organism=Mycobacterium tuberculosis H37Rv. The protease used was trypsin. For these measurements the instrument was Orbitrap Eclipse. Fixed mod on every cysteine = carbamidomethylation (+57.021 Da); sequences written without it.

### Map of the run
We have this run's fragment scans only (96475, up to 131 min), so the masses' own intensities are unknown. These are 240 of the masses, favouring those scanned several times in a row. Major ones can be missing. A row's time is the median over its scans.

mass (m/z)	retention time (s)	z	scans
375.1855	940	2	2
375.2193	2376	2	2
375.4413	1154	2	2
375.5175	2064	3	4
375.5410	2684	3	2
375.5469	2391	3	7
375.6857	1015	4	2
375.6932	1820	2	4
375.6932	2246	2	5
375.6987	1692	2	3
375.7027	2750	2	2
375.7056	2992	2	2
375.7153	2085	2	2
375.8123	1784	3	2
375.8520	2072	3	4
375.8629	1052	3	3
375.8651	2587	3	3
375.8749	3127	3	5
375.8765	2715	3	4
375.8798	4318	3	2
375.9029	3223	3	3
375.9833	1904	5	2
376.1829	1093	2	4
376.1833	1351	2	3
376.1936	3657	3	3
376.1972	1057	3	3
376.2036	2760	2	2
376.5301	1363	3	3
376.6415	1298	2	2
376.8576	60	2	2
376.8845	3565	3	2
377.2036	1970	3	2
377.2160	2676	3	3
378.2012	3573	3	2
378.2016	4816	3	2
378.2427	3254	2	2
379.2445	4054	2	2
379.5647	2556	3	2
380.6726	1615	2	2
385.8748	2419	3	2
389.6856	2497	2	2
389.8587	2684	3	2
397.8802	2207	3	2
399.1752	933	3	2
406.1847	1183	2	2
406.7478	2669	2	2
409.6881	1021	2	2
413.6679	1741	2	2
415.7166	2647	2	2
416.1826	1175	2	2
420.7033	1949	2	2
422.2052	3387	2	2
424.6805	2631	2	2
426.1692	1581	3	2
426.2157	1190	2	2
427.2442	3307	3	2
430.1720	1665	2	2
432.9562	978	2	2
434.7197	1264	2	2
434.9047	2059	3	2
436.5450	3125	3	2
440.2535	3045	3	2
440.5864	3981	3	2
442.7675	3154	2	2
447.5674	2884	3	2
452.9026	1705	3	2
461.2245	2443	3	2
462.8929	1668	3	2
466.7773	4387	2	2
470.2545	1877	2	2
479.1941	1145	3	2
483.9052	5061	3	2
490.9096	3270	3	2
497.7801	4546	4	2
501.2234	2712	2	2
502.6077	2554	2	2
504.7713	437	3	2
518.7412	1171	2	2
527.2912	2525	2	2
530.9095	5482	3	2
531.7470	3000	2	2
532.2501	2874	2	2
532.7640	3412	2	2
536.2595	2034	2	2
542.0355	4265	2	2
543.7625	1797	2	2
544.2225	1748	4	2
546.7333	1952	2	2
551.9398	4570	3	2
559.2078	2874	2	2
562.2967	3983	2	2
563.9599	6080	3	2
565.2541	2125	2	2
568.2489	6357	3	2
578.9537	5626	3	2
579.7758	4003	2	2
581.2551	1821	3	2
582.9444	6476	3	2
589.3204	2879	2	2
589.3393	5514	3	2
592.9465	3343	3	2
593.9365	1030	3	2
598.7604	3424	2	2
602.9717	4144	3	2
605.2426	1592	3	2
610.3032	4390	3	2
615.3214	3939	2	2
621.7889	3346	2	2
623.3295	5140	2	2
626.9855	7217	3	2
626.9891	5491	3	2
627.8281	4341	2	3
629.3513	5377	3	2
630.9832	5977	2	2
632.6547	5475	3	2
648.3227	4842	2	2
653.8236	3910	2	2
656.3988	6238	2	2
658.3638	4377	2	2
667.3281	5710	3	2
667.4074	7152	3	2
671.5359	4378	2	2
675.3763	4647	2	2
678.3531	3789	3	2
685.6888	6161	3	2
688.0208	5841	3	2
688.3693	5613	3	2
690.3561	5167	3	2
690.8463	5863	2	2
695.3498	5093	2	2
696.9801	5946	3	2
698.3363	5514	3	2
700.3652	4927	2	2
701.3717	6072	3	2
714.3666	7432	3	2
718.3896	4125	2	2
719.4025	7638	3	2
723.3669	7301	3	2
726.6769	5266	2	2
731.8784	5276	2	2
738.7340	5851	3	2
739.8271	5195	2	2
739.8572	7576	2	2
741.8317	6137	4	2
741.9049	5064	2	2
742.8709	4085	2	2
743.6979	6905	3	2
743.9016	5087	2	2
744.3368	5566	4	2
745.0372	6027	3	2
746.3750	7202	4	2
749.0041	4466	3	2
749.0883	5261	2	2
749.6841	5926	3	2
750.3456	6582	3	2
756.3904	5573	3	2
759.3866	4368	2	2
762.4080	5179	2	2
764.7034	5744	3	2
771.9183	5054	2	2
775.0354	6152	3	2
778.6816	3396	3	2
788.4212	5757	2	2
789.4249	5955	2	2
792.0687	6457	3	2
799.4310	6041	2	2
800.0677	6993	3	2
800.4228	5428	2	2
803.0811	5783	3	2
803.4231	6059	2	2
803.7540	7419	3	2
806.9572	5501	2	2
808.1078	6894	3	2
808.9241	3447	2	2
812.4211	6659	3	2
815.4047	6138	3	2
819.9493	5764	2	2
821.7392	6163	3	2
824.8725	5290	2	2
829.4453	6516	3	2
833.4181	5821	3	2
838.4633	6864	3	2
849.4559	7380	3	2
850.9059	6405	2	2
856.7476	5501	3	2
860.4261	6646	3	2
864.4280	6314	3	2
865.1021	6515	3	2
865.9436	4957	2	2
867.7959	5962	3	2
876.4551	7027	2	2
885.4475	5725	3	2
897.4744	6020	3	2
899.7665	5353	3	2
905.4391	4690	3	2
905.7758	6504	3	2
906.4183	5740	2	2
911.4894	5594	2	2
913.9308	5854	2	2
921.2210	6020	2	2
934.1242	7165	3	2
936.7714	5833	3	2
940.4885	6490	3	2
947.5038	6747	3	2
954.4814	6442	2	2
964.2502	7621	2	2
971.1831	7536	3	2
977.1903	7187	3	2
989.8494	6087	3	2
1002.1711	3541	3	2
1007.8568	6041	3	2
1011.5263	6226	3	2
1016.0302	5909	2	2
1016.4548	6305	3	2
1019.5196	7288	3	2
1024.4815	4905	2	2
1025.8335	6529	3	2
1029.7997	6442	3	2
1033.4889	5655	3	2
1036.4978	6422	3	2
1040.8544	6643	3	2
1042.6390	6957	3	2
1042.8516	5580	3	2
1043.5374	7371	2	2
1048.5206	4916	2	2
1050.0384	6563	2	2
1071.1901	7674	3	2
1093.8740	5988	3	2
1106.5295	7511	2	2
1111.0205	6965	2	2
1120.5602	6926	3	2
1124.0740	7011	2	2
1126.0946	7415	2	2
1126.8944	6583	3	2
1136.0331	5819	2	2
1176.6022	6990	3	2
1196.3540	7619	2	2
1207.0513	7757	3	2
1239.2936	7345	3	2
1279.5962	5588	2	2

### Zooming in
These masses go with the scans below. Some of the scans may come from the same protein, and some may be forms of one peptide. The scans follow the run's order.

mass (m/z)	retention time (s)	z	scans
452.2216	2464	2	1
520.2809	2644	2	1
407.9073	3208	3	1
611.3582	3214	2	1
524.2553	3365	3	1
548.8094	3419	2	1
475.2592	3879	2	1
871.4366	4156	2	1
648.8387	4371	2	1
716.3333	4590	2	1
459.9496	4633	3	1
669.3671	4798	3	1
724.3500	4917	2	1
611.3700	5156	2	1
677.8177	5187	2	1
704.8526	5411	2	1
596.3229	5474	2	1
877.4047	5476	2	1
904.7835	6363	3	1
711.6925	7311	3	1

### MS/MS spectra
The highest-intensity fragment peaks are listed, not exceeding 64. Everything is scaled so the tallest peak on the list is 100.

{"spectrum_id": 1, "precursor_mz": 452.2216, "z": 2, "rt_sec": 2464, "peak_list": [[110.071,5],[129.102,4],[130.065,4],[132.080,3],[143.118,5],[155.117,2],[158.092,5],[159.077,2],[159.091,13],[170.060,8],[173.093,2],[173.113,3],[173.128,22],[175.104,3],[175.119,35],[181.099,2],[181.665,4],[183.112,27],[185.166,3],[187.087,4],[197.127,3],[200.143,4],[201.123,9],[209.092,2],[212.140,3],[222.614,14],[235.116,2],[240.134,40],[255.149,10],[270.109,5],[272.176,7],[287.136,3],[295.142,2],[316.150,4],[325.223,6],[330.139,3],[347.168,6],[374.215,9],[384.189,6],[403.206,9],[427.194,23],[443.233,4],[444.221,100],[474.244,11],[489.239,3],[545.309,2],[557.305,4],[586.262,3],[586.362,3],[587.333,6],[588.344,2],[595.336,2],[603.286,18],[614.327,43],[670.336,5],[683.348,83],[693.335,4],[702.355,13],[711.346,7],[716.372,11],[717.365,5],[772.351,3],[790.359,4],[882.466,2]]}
Candidate peptides: {"SAMGSTPPR": "60%"}
Source protein: SnoaL-like domain protein (CAB90_04210, A0A2I7WDK1), if the peptide is right
Peak assignments:
  614.327 y(6)
  175.119 y(1)
  255.149 y(2)-NH3
  272.176 y(2)
  158.092 y(1)-NH3
  557.305 y(5)
  159.077 b(2)
Probable co-eluting peptide: SLDIAGNGR/2 at m/z 451.74, with b(2) 201.123, b(3) 316.150, y(4) 403.206, y(5) 474.244, y(7) 702.355

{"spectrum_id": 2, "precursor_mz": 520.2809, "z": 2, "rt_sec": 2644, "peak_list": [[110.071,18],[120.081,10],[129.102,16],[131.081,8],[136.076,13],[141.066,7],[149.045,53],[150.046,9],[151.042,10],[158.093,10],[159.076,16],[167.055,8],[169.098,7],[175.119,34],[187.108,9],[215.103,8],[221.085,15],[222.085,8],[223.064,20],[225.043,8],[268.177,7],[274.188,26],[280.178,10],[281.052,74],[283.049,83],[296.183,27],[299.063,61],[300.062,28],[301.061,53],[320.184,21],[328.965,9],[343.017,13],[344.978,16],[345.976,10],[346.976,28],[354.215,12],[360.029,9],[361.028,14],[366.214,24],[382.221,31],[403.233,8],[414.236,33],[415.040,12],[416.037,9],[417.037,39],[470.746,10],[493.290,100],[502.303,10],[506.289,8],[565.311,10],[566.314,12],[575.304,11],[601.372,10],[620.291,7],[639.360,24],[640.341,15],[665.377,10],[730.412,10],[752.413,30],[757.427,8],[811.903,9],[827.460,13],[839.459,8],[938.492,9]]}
Candidate peptides: {"VDSVHVLDR": "90%"}
Source protein: Isoleucine--tRNA ligase (ileS, P9WFV3)
Peak assignments:
  175.119 y(1)
  639.360 y(5)
  320.184 y(5)++
  110.071 H immonium
  502.303 y(4)
  158.093 y(1)-NH3
  470.746 y(8)++
  187.108 a(2)
  403.233 y(3)
  215.103 b(2)

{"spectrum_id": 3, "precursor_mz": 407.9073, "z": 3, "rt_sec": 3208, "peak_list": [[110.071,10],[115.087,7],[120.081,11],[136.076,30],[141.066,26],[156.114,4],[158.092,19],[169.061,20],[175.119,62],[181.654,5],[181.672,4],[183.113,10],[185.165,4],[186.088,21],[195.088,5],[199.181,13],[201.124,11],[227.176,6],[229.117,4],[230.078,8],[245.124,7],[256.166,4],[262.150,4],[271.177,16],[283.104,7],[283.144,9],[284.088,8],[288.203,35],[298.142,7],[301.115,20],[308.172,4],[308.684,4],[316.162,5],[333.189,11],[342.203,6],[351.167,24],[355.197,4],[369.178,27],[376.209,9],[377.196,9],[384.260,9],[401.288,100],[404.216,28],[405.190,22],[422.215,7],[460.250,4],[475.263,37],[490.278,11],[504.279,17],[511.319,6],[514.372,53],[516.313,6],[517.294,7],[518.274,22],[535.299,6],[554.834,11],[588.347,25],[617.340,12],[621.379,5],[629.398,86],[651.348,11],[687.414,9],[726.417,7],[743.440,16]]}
Candidate peptides: {"QVGHIVLAAASR": "99%"}
Source protein: Uncharacterized protein Rv3785 (Rv3785, P9WKX1)
Peak assignments:
  175.119 y(1)
  475.263 y(5)
  588.347 y(6)
  405.190 b(4)-NH3
  518.274 b(5)-NH3
  158.092 y(1)-NH3
  617.340 b(6)-NH3
  333.189 y(3)
  110.071 H immonium
  687.414 y(7)
  517.294 b(5)-H2O
  245.124 y(2)-NH3
  422.215 b(4)
  535.299 b(5)
  316.162 y(3)-NH3
  308.172 internal GHI
  256.166 internal LAA
  262.150 y(2)
  308.684 b(6)-H2O++
Probable co-eluting peptide: ANDILIR/2 at m/z 407.74, with b(2) 186.088, y(2) 288.203, b(3) 301.115, y(3) 401.288, y(4) 514.372, y(5) 629.398, y(6) 743.440

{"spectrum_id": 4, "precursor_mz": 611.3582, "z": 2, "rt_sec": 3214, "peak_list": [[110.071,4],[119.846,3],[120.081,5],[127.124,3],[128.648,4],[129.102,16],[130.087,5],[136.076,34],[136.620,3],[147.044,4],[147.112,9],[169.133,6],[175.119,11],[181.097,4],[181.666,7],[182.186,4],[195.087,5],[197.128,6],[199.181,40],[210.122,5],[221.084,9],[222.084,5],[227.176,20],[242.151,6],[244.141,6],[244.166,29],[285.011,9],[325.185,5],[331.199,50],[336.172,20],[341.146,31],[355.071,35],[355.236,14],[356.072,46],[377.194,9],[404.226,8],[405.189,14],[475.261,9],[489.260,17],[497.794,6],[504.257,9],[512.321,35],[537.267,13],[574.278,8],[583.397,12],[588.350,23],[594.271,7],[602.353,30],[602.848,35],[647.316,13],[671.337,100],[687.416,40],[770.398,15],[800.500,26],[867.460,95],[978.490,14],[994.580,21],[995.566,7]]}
The same neutral mass as scan 3, at another charge and at about the same time. The peaks in common include scan 3's y(1), y(5), y(6) and y(7).
Candidate peptides: {"QVGHIVLAAASR": "99%"}
Source protein: Uncharacterized protein Rv3785 (Rv3785, P9WKX1)
Peak assignments:
  687.416 y(7)
  602.848 precursor-NH3++
  602.353 precursor-H2O++
  800.500 y(8)
  588.350 y(6)
  994.580 y(10)
  405.189 b(4)-NH3
  175.119 y(1)
  475.261 y(5)
  404.226 y(4)
  244.141 y(2)-H2O
  497.794 y(10)++
  210.122 b(2)-H2O
  110.071 H immonium
Probable co-eluting peptide: LLQPVPAGDPSK/2 at m/z 611.35, with y(1) 147.112, b(2) 227.176, y(3) 331.199, b(3) 355.236, y(7) 671.337, y(9) 867.460

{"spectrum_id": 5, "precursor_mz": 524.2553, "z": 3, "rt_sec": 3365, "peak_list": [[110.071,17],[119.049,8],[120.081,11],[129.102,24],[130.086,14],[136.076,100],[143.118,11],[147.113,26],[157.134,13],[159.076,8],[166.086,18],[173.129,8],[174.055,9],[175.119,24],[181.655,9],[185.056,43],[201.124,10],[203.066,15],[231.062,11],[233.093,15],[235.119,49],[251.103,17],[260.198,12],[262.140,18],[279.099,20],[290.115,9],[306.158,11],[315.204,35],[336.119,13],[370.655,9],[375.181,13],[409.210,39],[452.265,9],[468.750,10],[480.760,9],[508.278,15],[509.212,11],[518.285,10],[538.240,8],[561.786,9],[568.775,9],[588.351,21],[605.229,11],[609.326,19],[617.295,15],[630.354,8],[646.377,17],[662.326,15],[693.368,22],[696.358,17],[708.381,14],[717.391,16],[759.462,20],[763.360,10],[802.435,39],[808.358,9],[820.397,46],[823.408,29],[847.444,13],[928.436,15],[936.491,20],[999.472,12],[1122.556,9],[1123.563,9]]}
Candidate peptides: {"YDGLGELDQQHPAK": "99%"}
Source protein: Uncharacterized protein Rv3785 (Rv3785, P9WKX1)
Peak assignments:
  136.076 Y immonium
  315.204 y(3)
  823.408 y(7)
  147.113 y(1)
  129.102 y(1)-H2O
  936.491 y(8)
  279.099 b(2)
  251.103 a(2)
  110.071 H immonium
  130.086 y(1)-NH3
  708.381 y(6)
  336.119 b(3)
  509.212 internal DQQH
  306.158 internal HPA
  201.124 y(2)-NH3
  468.750 y(8)++
  1123.563 y(10) isotope
  561.786 y(10)++
  1122.556 y(10)
  452.265 y(4)

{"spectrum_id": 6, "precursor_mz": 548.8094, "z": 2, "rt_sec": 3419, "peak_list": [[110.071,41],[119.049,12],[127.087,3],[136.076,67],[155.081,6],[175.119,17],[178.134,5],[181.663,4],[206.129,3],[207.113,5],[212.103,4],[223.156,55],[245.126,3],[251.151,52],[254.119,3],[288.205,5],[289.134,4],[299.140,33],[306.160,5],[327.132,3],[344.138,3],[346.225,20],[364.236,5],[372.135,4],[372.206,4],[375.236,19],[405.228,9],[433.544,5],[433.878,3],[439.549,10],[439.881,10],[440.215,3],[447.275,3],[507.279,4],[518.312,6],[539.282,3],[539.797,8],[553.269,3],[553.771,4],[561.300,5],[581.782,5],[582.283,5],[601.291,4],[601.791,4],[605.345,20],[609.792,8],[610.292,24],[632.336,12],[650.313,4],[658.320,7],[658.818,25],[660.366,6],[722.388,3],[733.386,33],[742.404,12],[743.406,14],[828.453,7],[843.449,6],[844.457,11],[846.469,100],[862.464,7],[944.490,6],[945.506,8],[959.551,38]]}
Candidate peptides: {"HLLTAADLSR": "99%"}
Source protein: Aspartate carbamoyltransferase catalytic subunit (pyrB, P9WIT7)
Peak assignments:
  846.469 y(8)
  223.156 a(2)
  251.151 b(2)
  110.071 H immonium
  959.551 y(9)
  733.386 y(7)
  346.225 b(3)-H2O
  375.236 y(3)
  175.119 y(1)
  632.336 y(6)
  828.453 y(8)-H2O
  518.312 b(5)-H2O
  561.300 y(5)
  364.236 b(3)
  245.126 y(2)-NH3
  722.388 b(7)
  447.275 b(4)-H2O
Probable co-eluting peptide: YYPGGCTTHSIVMR/3 at m/z 547.92, with y(2) 306.160, b(2) 327.132, y(3) 405.228, y(5) 605.345, y(6) 742.404, y(7) 843.449

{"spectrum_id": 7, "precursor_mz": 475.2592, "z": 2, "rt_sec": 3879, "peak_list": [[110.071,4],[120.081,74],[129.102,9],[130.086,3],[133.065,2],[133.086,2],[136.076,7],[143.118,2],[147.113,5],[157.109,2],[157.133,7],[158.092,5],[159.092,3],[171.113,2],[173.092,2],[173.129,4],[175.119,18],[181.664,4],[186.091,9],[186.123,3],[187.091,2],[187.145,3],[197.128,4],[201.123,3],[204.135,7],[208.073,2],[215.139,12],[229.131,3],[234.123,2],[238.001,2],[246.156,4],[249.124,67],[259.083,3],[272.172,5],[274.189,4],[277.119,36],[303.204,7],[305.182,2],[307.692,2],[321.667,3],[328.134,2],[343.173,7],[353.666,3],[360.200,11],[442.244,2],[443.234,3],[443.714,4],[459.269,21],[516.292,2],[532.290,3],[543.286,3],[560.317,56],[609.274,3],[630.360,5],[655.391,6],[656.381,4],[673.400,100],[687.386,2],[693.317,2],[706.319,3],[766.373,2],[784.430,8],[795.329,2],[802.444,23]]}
Candidate peptides: {"FELTVNAR": "99%"}
Source protein: Isoleucine--tRNA ligase (ileS, P9WFV3)
Peak assignments:
  673.400 y(6)
  120.081 F immonium
  249.124 a(2)
  560.317 y(5)
  277.119 b(2)
  802.444 y(7)
  459.269 y(4)
  175.119 y(1)
  215.139 internal LT
  360.200 y(3)
  784.430 y(7)-H2O
  343.173 y(3)-NH3
  655.391 y(6)-H2O
  158.092 y(1)-NH3
  246.156 y(2)
  173.129 internal TV-CO
  197.128 internal LT-H2O
  187.145 internal LT-CO
  229.131 y(2)-NH3
  201.123 internal TV
  543.286 y(5)-NH3
  442.244 y(4)-NH3
  157.109 y(1)-H2O

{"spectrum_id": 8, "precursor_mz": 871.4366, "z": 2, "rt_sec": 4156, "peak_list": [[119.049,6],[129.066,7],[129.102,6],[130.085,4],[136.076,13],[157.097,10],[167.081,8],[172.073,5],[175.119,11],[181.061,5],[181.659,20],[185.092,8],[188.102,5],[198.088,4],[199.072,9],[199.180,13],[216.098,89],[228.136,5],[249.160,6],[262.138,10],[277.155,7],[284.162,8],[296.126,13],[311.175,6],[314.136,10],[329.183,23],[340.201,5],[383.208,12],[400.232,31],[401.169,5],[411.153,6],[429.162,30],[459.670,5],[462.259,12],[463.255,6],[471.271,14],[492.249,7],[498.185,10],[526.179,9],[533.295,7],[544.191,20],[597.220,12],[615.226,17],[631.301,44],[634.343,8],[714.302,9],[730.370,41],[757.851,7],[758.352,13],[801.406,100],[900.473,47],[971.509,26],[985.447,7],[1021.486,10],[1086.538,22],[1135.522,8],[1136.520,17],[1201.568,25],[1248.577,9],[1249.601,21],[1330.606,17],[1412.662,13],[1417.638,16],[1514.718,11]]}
Candidate peptides: {"LLPSEDDAVAVCAPGAR via the M+1 peak": "95%"}
Source protein: Uncharacterized protein Rv3785 (Rv3785, P9WKX1)
Peak assignments:
  801.406 y(8)
  900.473 y(9)
  631.301 y(6)
  730.370 y(7)
  400.232 y(4)
  429.162 internal PSED
  971.509 y(10)
  1201.568 y(12)
  1086.538 y(11)
  544.191 internal PSEDD
  615.226 internal PSEDDA
  1330.606 y(13)
  1417.638 y(14)
  471.271 y(5)
  199.180 a(2)
  296.126 internal PSE-H2O
  758.352 y(15)++ isotope
  383.208 y(4)-NH3
  175.119 y(1)
  314.136 internal PSE
  157.097 internal PS-CO
  185.092 internal PS
  167.081 internal PS-H2O
  757.851 y(15)++
  129.066 internal GA
  401.169 internal DDAV

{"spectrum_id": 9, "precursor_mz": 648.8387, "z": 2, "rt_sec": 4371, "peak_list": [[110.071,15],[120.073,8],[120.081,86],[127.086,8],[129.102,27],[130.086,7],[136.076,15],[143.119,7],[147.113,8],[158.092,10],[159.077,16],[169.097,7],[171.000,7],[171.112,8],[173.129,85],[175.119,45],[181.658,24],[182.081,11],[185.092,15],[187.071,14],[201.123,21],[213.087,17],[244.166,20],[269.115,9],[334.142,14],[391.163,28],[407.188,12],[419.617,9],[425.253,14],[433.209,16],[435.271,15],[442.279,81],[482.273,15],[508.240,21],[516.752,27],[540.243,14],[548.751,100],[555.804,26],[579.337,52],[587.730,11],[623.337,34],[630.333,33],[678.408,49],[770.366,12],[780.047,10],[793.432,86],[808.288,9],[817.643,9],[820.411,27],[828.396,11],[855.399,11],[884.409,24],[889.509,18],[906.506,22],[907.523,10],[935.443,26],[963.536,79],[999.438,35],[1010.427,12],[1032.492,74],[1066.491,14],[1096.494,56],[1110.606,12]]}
Candidate peptides: {"DAFGLDVHPAVR": "99%"}
Source protein: Uncharacterized protein Rv3785 (Rv3785, P9WKX1)
Peak assignments:
  793.432 y(7)
  120.081 F immonium
  442.279 y(4)
  963.536 y(9)
  579.337 y(5)
  678.408 y(6)
  175.119 y(1)
  391.163 b(4)
  555.804 y(10)++
  906.506 y(8)
  159.077 a(2)
  433.209 internal FGLD
  110.071 H immonium
  482.273 y(9)++
  187.071 b(2)
  334.142 b(3)
  425.253 y(4)-NH3
  1110.606 y(10)
  855.399 b(8)
  158.092 y(1)-NH3
  171.112 internal GL
  143.119 internal GL-CO
  169.097 internal PA
Probable co-eluting peptide: TVPDNM(ox)GMLFR/2 at m/z 648.81, with b(2) 201.123, y(3) 435.271, y(5) 623.337, y(6) 770.366, y(7) 884.409, y(8) 999.438, y(9) 1096.494

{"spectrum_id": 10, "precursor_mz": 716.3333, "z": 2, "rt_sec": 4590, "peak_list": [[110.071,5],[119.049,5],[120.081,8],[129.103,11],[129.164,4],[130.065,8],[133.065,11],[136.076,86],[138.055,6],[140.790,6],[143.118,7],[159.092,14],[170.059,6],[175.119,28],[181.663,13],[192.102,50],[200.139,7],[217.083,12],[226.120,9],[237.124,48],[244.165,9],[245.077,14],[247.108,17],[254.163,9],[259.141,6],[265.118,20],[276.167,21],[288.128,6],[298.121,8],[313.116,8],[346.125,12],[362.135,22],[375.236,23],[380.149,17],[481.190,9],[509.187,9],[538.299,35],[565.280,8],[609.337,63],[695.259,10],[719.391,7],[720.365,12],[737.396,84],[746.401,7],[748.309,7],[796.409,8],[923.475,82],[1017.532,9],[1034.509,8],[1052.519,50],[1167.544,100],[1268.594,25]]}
Candidate peptides: {"YTDEWQAYVTR": "99%"}
Source protein: Isoleucine--tRNA ligase (ileS, P9WFV3)
Peak assignments:
  1167.544 y(9)
  136.076 Y immonium
  737.396 y(6)
  923.475 y(7)
  609.337 y(5)
  1052.519 y(8)
  237.124 a(2)
  538.299 y(4)
  175.119 y(1)
  1268.594 y(10)
  375.236 y(3)
  362.135 b(3)-H2O
  276.167 y(2)
  265.118 b(2)
  247.108 b(2)-H2O
  380.149 b(3)
  159.092 W immonium
  245.077 internal DE
  346.125 internal TDE
  217.083 internal TD
  720.365 y(6)-NH3
  481.190 a(4)
  509.187 b(4)
  1034.509 y(8)-H2O
  719.391 y(6)-H2O
  259.141 y(2)-NH3

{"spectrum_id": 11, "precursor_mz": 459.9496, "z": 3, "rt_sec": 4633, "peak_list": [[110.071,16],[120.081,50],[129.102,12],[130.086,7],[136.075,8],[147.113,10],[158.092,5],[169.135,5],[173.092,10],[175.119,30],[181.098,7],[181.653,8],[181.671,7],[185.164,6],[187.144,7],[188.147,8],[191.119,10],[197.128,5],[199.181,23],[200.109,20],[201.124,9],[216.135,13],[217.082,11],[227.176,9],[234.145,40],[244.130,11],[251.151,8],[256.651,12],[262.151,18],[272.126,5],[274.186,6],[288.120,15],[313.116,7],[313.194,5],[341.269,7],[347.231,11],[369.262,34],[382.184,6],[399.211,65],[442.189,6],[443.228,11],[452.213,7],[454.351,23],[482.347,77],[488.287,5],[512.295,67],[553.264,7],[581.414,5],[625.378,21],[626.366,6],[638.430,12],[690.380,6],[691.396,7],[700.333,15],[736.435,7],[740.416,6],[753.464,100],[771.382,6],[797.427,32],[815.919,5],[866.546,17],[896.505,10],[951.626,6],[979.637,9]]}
Candidate peptides: {"RIVIVGDILHSR": "99%"}
Source protein: Aspartate carbamoyltransferase catalytic subunit (pyrB, P9WIT7)
Peak assignments:
  753.464 b(7)
  482.347 b(4)
  512.295 y(4)
  399.211 y(3)
  369.262 b(3)
  797.427 y(7)
  175.119 y(1)
  199.181 internal IL-CO
  454.351 a(4)
  625.378 y(5)
  200.109 y(3)++
  262.151 y(2)
  866.546 b(8)
  110.071 H immonium
  256.651 y(4)++
  638.430 b(6)
  896.505 y(8)
  979.637 b(9)
  227.176 internal IL
  251.151 internal LH
  341.269 a(3)
  736.435 b(7)-NH3
  382.184 y(3)-NH3
  158.092 y(1)-NH3
  581.414 b(5)
  313.194 y(5)++
  272.126 internal VGD

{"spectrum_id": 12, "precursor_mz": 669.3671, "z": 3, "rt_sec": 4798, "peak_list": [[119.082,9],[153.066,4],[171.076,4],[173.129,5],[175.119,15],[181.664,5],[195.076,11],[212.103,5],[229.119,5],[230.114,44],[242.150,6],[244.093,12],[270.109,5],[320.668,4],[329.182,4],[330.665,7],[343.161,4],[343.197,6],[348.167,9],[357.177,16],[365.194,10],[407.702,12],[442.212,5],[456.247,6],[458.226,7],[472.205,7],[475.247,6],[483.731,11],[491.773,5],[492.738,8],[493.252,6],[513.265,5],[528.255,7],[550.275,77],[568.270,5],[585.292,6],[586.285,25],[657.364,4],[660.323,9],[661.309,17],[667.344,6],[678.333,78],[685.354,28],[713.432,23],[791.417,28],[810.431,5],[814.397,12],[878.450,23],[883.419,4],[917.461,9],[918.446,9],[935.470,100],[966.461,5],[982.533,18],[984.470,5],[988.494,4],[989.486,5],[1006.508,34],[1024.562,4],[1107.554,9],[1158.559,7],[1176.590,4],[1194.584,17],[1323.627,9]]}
Candidate peptides: {"RPVCPVTLTPGDPALASVR": "90%"}
Source protein: Uncharacterized protein Rv3785 (Rv3785, P9WKX1)
Peak assignments:
  713.432 y(7)
  982.533 y(10)
  175.119 y(1)
  810.431 b(7)
  513.265 b(4)
  491.773 y(10)++
  1024.562 b(9)

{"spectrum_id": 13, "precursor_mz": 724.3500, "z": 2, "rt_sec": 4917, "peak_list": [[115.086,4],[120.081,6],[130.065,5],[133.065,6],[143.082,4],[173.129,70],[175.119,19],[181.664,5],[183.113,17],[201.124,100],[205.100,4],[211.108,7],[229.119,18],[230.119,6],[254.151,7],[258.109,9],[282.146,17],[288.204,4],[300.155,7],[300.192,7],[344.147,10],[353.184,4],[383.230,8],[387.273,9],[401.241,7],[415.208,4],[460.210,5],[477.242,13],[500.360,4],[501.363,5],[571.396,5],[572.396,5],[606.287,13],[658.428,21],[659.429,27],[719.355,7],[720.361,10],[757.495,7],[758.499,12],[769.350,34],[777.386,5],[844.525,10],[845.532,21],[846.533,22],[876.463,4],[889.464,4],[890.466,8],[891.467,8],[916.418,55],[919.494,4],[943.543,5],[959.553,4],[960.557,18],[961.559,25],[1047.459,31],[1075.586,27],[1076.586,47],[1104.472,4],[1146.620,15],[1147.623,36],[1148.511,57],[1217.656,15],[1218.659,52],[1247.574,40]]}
Candidate peptides: {"TVVTMFYENSTR": "99%"}
Source protein: Aspartate carbamoyltransferase catalytic subunit (pyrB, P9WIT7)
Peak assignments:
  201.124 b(2)
  173.129 a(2)
  1148.511 y(9)
  916.418 y(7)
  1247.574 y(10)
  769.350 y(6)
  1047.459 y(8)
  175.119 y(1)
  183.113 b(2)-H2O
  477.242 y(4)
  606.287 y(5)
  383.230 b(4)-H2O
  300.192 b(3)
  401.241 b(4)
  120.081 F immonium
Probable co-eluting peptide: EVAADDSVSAIVLR/2 at m/z 722.89, with b(2) 229.119, y(2) 288.204, b(3) 300.155, y(3) 387.273, y(4) 500.360, y(5) 571.396, y(6) 658.428, y(7) 757.495, y(8) 844.525, y(9) 959.553

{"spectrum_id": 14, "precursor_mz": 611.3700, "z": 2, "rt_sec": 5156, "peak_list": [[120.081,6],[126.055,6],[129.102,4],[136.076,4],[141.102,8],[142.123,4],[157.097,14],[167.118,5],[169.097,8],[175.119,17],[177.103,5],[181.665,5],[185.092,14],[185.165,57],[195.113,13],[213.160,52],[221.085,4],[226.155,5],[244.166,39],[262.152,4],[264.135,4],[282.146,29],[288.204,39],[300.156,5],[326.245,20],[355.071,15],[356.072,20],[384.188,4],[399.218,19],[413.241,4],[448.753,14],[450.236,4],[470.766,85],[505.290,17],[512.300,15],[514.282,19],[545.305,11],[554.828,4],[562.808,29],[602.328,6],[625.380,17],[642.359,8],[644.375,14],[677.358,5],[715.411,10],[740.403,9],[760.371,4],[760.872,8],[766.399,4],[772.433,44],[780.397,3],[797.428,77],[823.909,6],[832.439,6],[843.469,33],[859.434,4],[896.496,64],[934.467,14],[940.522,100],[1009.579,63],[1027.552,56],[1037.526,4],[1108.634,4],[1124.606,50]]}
Against scan 11, the neutral mass is about 156.10 Da lighter. Shared peaks include that scan's y(1), y(2), y(4), y(5), y(7) and y(8). Shifted by that mass: that scan's b(3) to 213.160 (b(2) here), b(4) to 326.245 (b(3) here).
Candidate peptides: {"IVIVGDILHSR": "99%"}
Source protein: Aspartate carbamoyltransferase catalytic subunit (pyrB, P9WIT7)
Peak assignments:
  797.428 y(7)
  896.496 y(8)
  1009.579 y(9)
  185.165 a(2)
  213.160 b(2)
  326.245 b(3)
  625.380 y(5)
  505.290 y(9)++
  175.119 y(1)
  512.300 y(4)
  448.753 y(8)++
  740.403 y(6)
  554.828 y(10)++
  262.152 y(2)
  780.397 y(7)-NH3

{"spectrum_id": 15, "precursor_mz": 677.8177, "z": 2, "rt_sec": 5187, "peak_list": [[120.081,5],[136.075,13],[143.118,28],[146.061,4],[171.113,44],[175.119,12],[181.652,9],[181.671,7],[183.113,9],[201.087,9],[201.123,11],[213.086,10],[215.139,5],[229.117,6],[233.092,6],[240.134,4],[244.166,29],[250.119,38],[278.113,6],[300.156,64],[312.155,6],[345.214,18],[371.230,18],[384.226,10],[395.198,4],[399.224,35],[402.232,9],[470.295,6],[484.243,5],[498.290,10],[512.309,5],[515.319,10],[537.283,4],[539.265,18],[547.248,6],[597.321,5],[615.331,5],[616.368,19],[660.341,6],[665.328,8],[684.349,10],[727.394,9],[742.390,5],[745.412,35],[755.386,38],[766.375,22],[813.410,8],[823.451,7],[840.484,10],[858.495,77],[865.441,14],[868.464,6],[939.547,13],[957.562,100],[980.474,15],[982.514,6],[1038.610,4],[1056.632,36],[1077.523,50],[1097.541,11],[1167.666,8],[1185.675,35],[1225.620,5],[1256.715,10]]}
Candidate peptides: {"NYPDVTEVFDR": "99%"}
Source protein: Isoleucine--tRNA ligase (ileS, P9WFV3)
Peak assignments:
  1077.523 y(9)
  250.119 a(2)
  766.375 y(6)
  539.265 y(9)++
  980.474 y(8)
  865.441 y(7)
  136.075 Y immonium
  175.119 y(1)
  665.328 y(5)
  278.113 b(2)
  120.081 F immonium
Probable co-eluting peptide: VAEVVLETLGTPK/2 at m/z 678.39, with b(2) 171.113, y(2) 244.166, b(3) 300.156, y(3) 345.214, b(4) 399.224, y(4) 402.232, b(5) 498.290, y(5) 515.319, y(6) 616.368, y(7) 745.412, y(8) 858.495, y(9) 957.562, y(10) 1056.632, y(11) 1185.675, y(12) 1256.715

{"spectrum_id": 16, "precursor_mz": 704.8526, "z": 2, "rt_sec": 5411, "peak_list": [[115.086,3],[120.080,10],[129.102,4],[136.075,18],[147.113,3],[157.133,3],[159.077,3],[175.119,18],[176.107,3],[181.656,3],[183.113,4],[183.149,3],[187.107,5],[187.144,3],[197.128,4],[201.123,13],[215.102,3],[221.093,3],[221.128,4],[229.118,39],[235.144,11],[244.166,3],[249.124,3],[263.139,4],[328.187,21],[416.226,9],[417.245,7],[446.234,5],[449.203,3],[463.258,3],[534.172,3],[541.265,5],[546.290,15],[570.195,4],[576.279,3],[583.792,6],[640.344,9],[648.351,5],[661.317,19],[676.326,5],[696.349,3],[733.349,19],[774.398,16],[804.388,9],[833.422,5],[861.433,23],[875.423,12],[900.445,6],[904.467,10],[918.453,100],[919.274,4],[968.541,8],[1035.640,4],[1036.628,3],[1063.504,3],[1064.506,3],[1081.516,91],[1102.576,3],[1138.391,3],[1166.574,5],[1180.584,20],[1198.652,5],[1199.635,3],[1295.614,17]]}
Candidate peptides: {"IDVYGSLDELER": "99%"}
Source protein: Isoleucine--tRNA ligase (ileS, P9WFV3)
Peak assignments:
  918.453 y(8)
  1081.516 y(9)
  229.118 b(2)
  861.433 y(7)
  328.187 b(3)
  1180.584 y(10)
  661.317 y(5)
  175.119 y(1)
  136.075 Y immonium
  1295.614 y(11)
  774.398 y(6)
  546.290 y(4)
  201.123 a(2)
  235.144 internal VY-CO
  417.245 y(3)
  900.445 y(8)-H2O
  187.107 internal DV-CO
  541.265 y(9)++
  263.139 internal VY
  215.102 internal DV
  1064.506 y(9)-H2O isotope
  1063.504 y(9)-H2O
  221.093 internal YG

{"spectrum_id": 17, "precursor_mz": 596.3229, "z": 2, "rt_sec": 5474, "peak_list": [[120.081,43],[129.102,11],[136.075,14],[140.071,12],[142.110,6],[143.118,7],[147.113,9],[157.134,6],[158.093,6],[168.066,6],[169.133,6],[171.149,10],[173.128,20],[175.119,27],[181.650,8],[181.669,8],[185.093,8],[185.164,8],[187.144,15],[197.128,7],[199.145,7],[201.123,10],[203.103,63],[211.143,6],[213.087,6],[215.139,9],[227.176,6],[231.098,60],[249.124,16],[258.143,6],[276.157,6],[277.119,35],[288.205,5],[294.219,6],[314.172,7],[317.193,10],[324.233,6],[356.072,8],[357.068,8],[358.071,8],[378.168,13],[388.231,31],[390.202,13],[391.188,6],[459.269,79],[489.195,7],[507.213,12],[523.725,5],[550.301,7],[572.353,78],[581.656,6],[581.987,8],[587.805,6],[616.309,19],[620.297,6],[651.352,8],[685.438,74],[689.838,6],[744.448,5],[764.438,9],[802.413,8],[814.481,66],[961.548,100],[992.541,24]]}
Candidate peptides: {"TEFELLAAAAR": "99%"}
Source protein: Uncharacterized protein Rv3785 (Rv3785, P9WKX1)
Peak assignments:
  961.548 y(9)
  459.269 y(5)
  572.353 y(6)
  685.438 y(7)
  814.481 y(8)
  203.103 a(2)
  231.098 b(2)
  120.081 F immonium
  277.119 internal EF
  388.231 y(4)
  175.119 y(1)
  249.124 internal EF-CO
  378.168 b(3)
  390.202 internal FEL
  507.213 b(4)
  317.193 y(3)
  489.195 b(4)-H2O
  620.297 b(5)
  158.093 y(1)-NH3
  213.087 b(2)-H2O
  227.176 internal LL
  587.805 precursor-NH3++

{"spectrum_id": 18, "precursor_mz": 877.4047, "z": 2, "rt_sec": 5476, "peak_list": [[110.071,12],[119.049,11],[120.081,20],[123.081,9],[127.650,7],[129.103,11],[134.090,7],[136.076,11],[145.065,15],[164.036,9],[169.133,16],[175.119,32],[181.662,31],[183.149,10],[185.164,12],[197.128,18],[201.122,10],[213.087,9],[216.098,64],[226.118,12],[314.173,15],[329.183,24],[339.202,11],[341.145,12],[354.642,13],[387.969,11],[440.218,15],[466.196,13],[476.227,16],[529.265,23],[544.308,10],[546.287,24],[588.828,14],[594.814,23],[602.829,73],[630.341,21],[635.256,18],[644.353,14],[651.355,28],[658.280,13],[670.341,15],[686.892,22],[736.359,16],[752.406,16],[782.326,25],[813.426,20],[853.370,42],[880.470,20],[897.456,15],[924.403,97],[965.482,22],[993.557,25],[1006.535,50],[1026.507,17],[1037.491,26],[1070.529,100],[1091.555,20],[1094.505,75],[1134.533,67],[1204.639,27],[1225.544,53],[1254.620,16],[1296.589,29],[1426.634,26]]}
Candidate peptides: {"SQIEAMGIAAFNDACR": "99%"}
Source protein: Isoleucine--tRNA ligase (ileS, P9WFV3)
Peak assignments:
  924.403 y(8)
  1094.505 y(10)
  216.098 b(2)
  1225.544 y(11)
  853.370 y(7)
  175.119 y(1)
  1296.589 y(12)
  1037.491 y(9)
  782.326 y(6)
  329.183 b(3)
  529.265 b(5)
  120.081 F immonium
  635.256 y(5)
  314.173 internal IEA
  440.218 b(4)-H2O

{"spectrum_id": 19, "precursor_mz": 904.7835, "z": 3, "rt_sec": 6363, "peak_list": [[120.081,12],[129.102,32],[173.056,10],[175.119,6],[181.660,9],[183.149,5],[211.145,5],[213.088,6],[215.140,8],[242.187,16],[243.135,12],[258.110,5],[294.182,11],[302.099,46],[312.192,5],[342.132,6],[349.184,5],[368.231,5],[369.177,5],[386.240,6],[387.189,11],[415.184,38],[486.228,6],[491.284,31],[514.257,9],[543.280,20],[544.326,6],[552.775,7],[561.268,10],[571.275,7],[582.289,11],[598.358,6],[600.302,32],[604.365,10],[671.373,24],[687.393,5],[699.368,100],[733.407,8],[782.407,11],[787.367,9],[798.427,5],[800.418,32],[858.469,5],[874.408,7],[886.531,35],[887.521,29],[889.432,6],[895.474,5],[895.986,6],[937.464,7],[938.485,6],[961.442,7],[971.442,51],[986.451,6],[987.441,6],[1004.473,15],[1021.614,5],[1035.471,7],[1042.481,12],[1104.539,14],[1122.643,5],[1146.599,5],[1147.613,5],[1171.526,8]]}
Candidate peptides: {"FAADTNDLGVPITLLEAPSPEPDSSR": "90%"}
Source protein: Uncharacterized protein Rv3785 (Rv3785, P9WKX1)
Peak assignments:
  971.442 y(9)
  1004.473 b(10)
  1042.481 y(10)
  120.081 F immonium
  561.268 y(5)
  787.367 y(7)
  1171.526 y(11)
  175.119 y(1)
  486.228 y(9)++
  986.451 b(10)-H2O
  987.441 b(10)-NH3
  349.184 y(3)
  895.474 y(17)-H2O++

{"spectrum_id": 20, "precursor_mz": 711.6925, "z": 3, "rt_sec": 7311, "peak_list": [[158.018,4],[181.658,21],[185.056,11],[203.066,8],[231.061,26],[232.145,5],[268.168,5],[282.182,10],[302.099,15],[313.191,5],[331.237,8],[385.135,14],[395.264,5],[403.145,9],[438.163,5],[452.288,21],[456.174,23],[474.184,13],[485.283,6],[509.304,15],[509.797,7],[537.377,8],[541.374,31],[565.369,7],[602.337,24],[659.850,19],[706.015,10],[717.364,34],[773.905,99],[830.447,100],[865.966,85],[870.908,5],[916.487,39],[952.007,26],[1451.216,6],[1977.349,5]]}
Candidate peptides: {"DDATAILDDADRFAQALVGR": "99%"}
Source protein: Aspartate carbamoyltransferase catalytic subunit (pyrB, P9WIT7)
Peak assignments:
  830.447 y(15)++
  773.905 y(14)++
  865.966 y(16)++
  916.487 y(17)++
  717.364 y(13)++
  231.061 b(2)
  952.007 y(18)++
  602.337 y(11)++
  456.174 b(5)-H2O
  659.850 y(12)++
  302.099 b(3)
  509.304 y(9)++
  385.135 b(4)-H2O
  474.184 b(5)
  706.015 precursor-NH3+++
  403.145 b(4)
  203.066 a(2)
  232.145 y(2)

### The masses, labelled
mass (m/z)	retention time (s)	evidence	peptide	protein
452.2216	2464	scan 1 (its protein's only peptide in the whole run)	SAMGSTPPR (uncertain)	SnoaL-like domain protein (A0A2I7WDK1), if the peptide is right (rests on one peptide)
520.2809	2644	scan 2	VDSVHVLDR	ileS
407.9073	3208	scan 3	QVGHIVLAAASR	Rv3785
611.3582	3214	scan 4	QVGHIVLAAASR	Rv3785
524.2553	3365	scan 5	YDGLGELDQQHPAK	Rv3785
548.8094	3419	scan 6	HLLTAADLSR	pyrB
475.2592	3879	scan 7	FELTVNAR	ileS
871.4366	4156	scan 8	LLPSEDDAVAVCAPGAR via the M+1 peak	Rv3785
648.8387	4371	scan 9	DAFGLDVHPAVR	Rv3785
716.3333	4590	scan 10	YTDEWQAYVTR	ileS
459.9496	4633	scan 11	RIVIVGDILHSR	pyrB
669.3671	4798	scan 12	RPVCPVTLTPGDPALASVR	Rv3785
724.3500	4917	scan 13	TVVTMFYENSTR	pyrB
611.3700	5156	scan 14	IVIVGDILHSR	pyrB
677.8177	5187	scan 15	NYPDVTEVFDR	ileS
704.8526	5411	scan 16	IDVYGSLDELER	ileS
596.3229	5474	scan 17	TEFELLAAAAR	Rv3785
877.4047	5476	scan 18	SQIEAMGIAAFNDACR	ileS
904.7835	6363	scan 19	FAADTNDLGVPITLLEAPSPEPDSSR	Rv3785
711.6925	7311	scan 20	DDATAILDDADRFAQALVGR	pyrB

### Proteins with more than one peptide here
- Scans 2, 7, 10, 15, 16 and 18: 6 peptides of Isoleucine--tRNA ligase (ileS, P9WFV3). These scans cover residues 111-126, 132-142, 494-505, 626-636, 694-702 and 880-887 of its 1041 residues.
- Scans 3, 4, 5, 8, 9, 12, 17 and 19: 7 peptides of Uncharacterized protein Rv3785 (Rv3785, P9WKX1). These scans cover residues 7-25, 159-170, 172-211, 229-254 and 313-326 of its 357 residues.
- Scans 6, 11, 13, 14 and 20: 5 peptides of Aspartate carbamoyltransferase catalytic subunit (pyrB, P9WIT7). These scans cover residues 5-34, 46-57 and 162-173 of its 319 residues.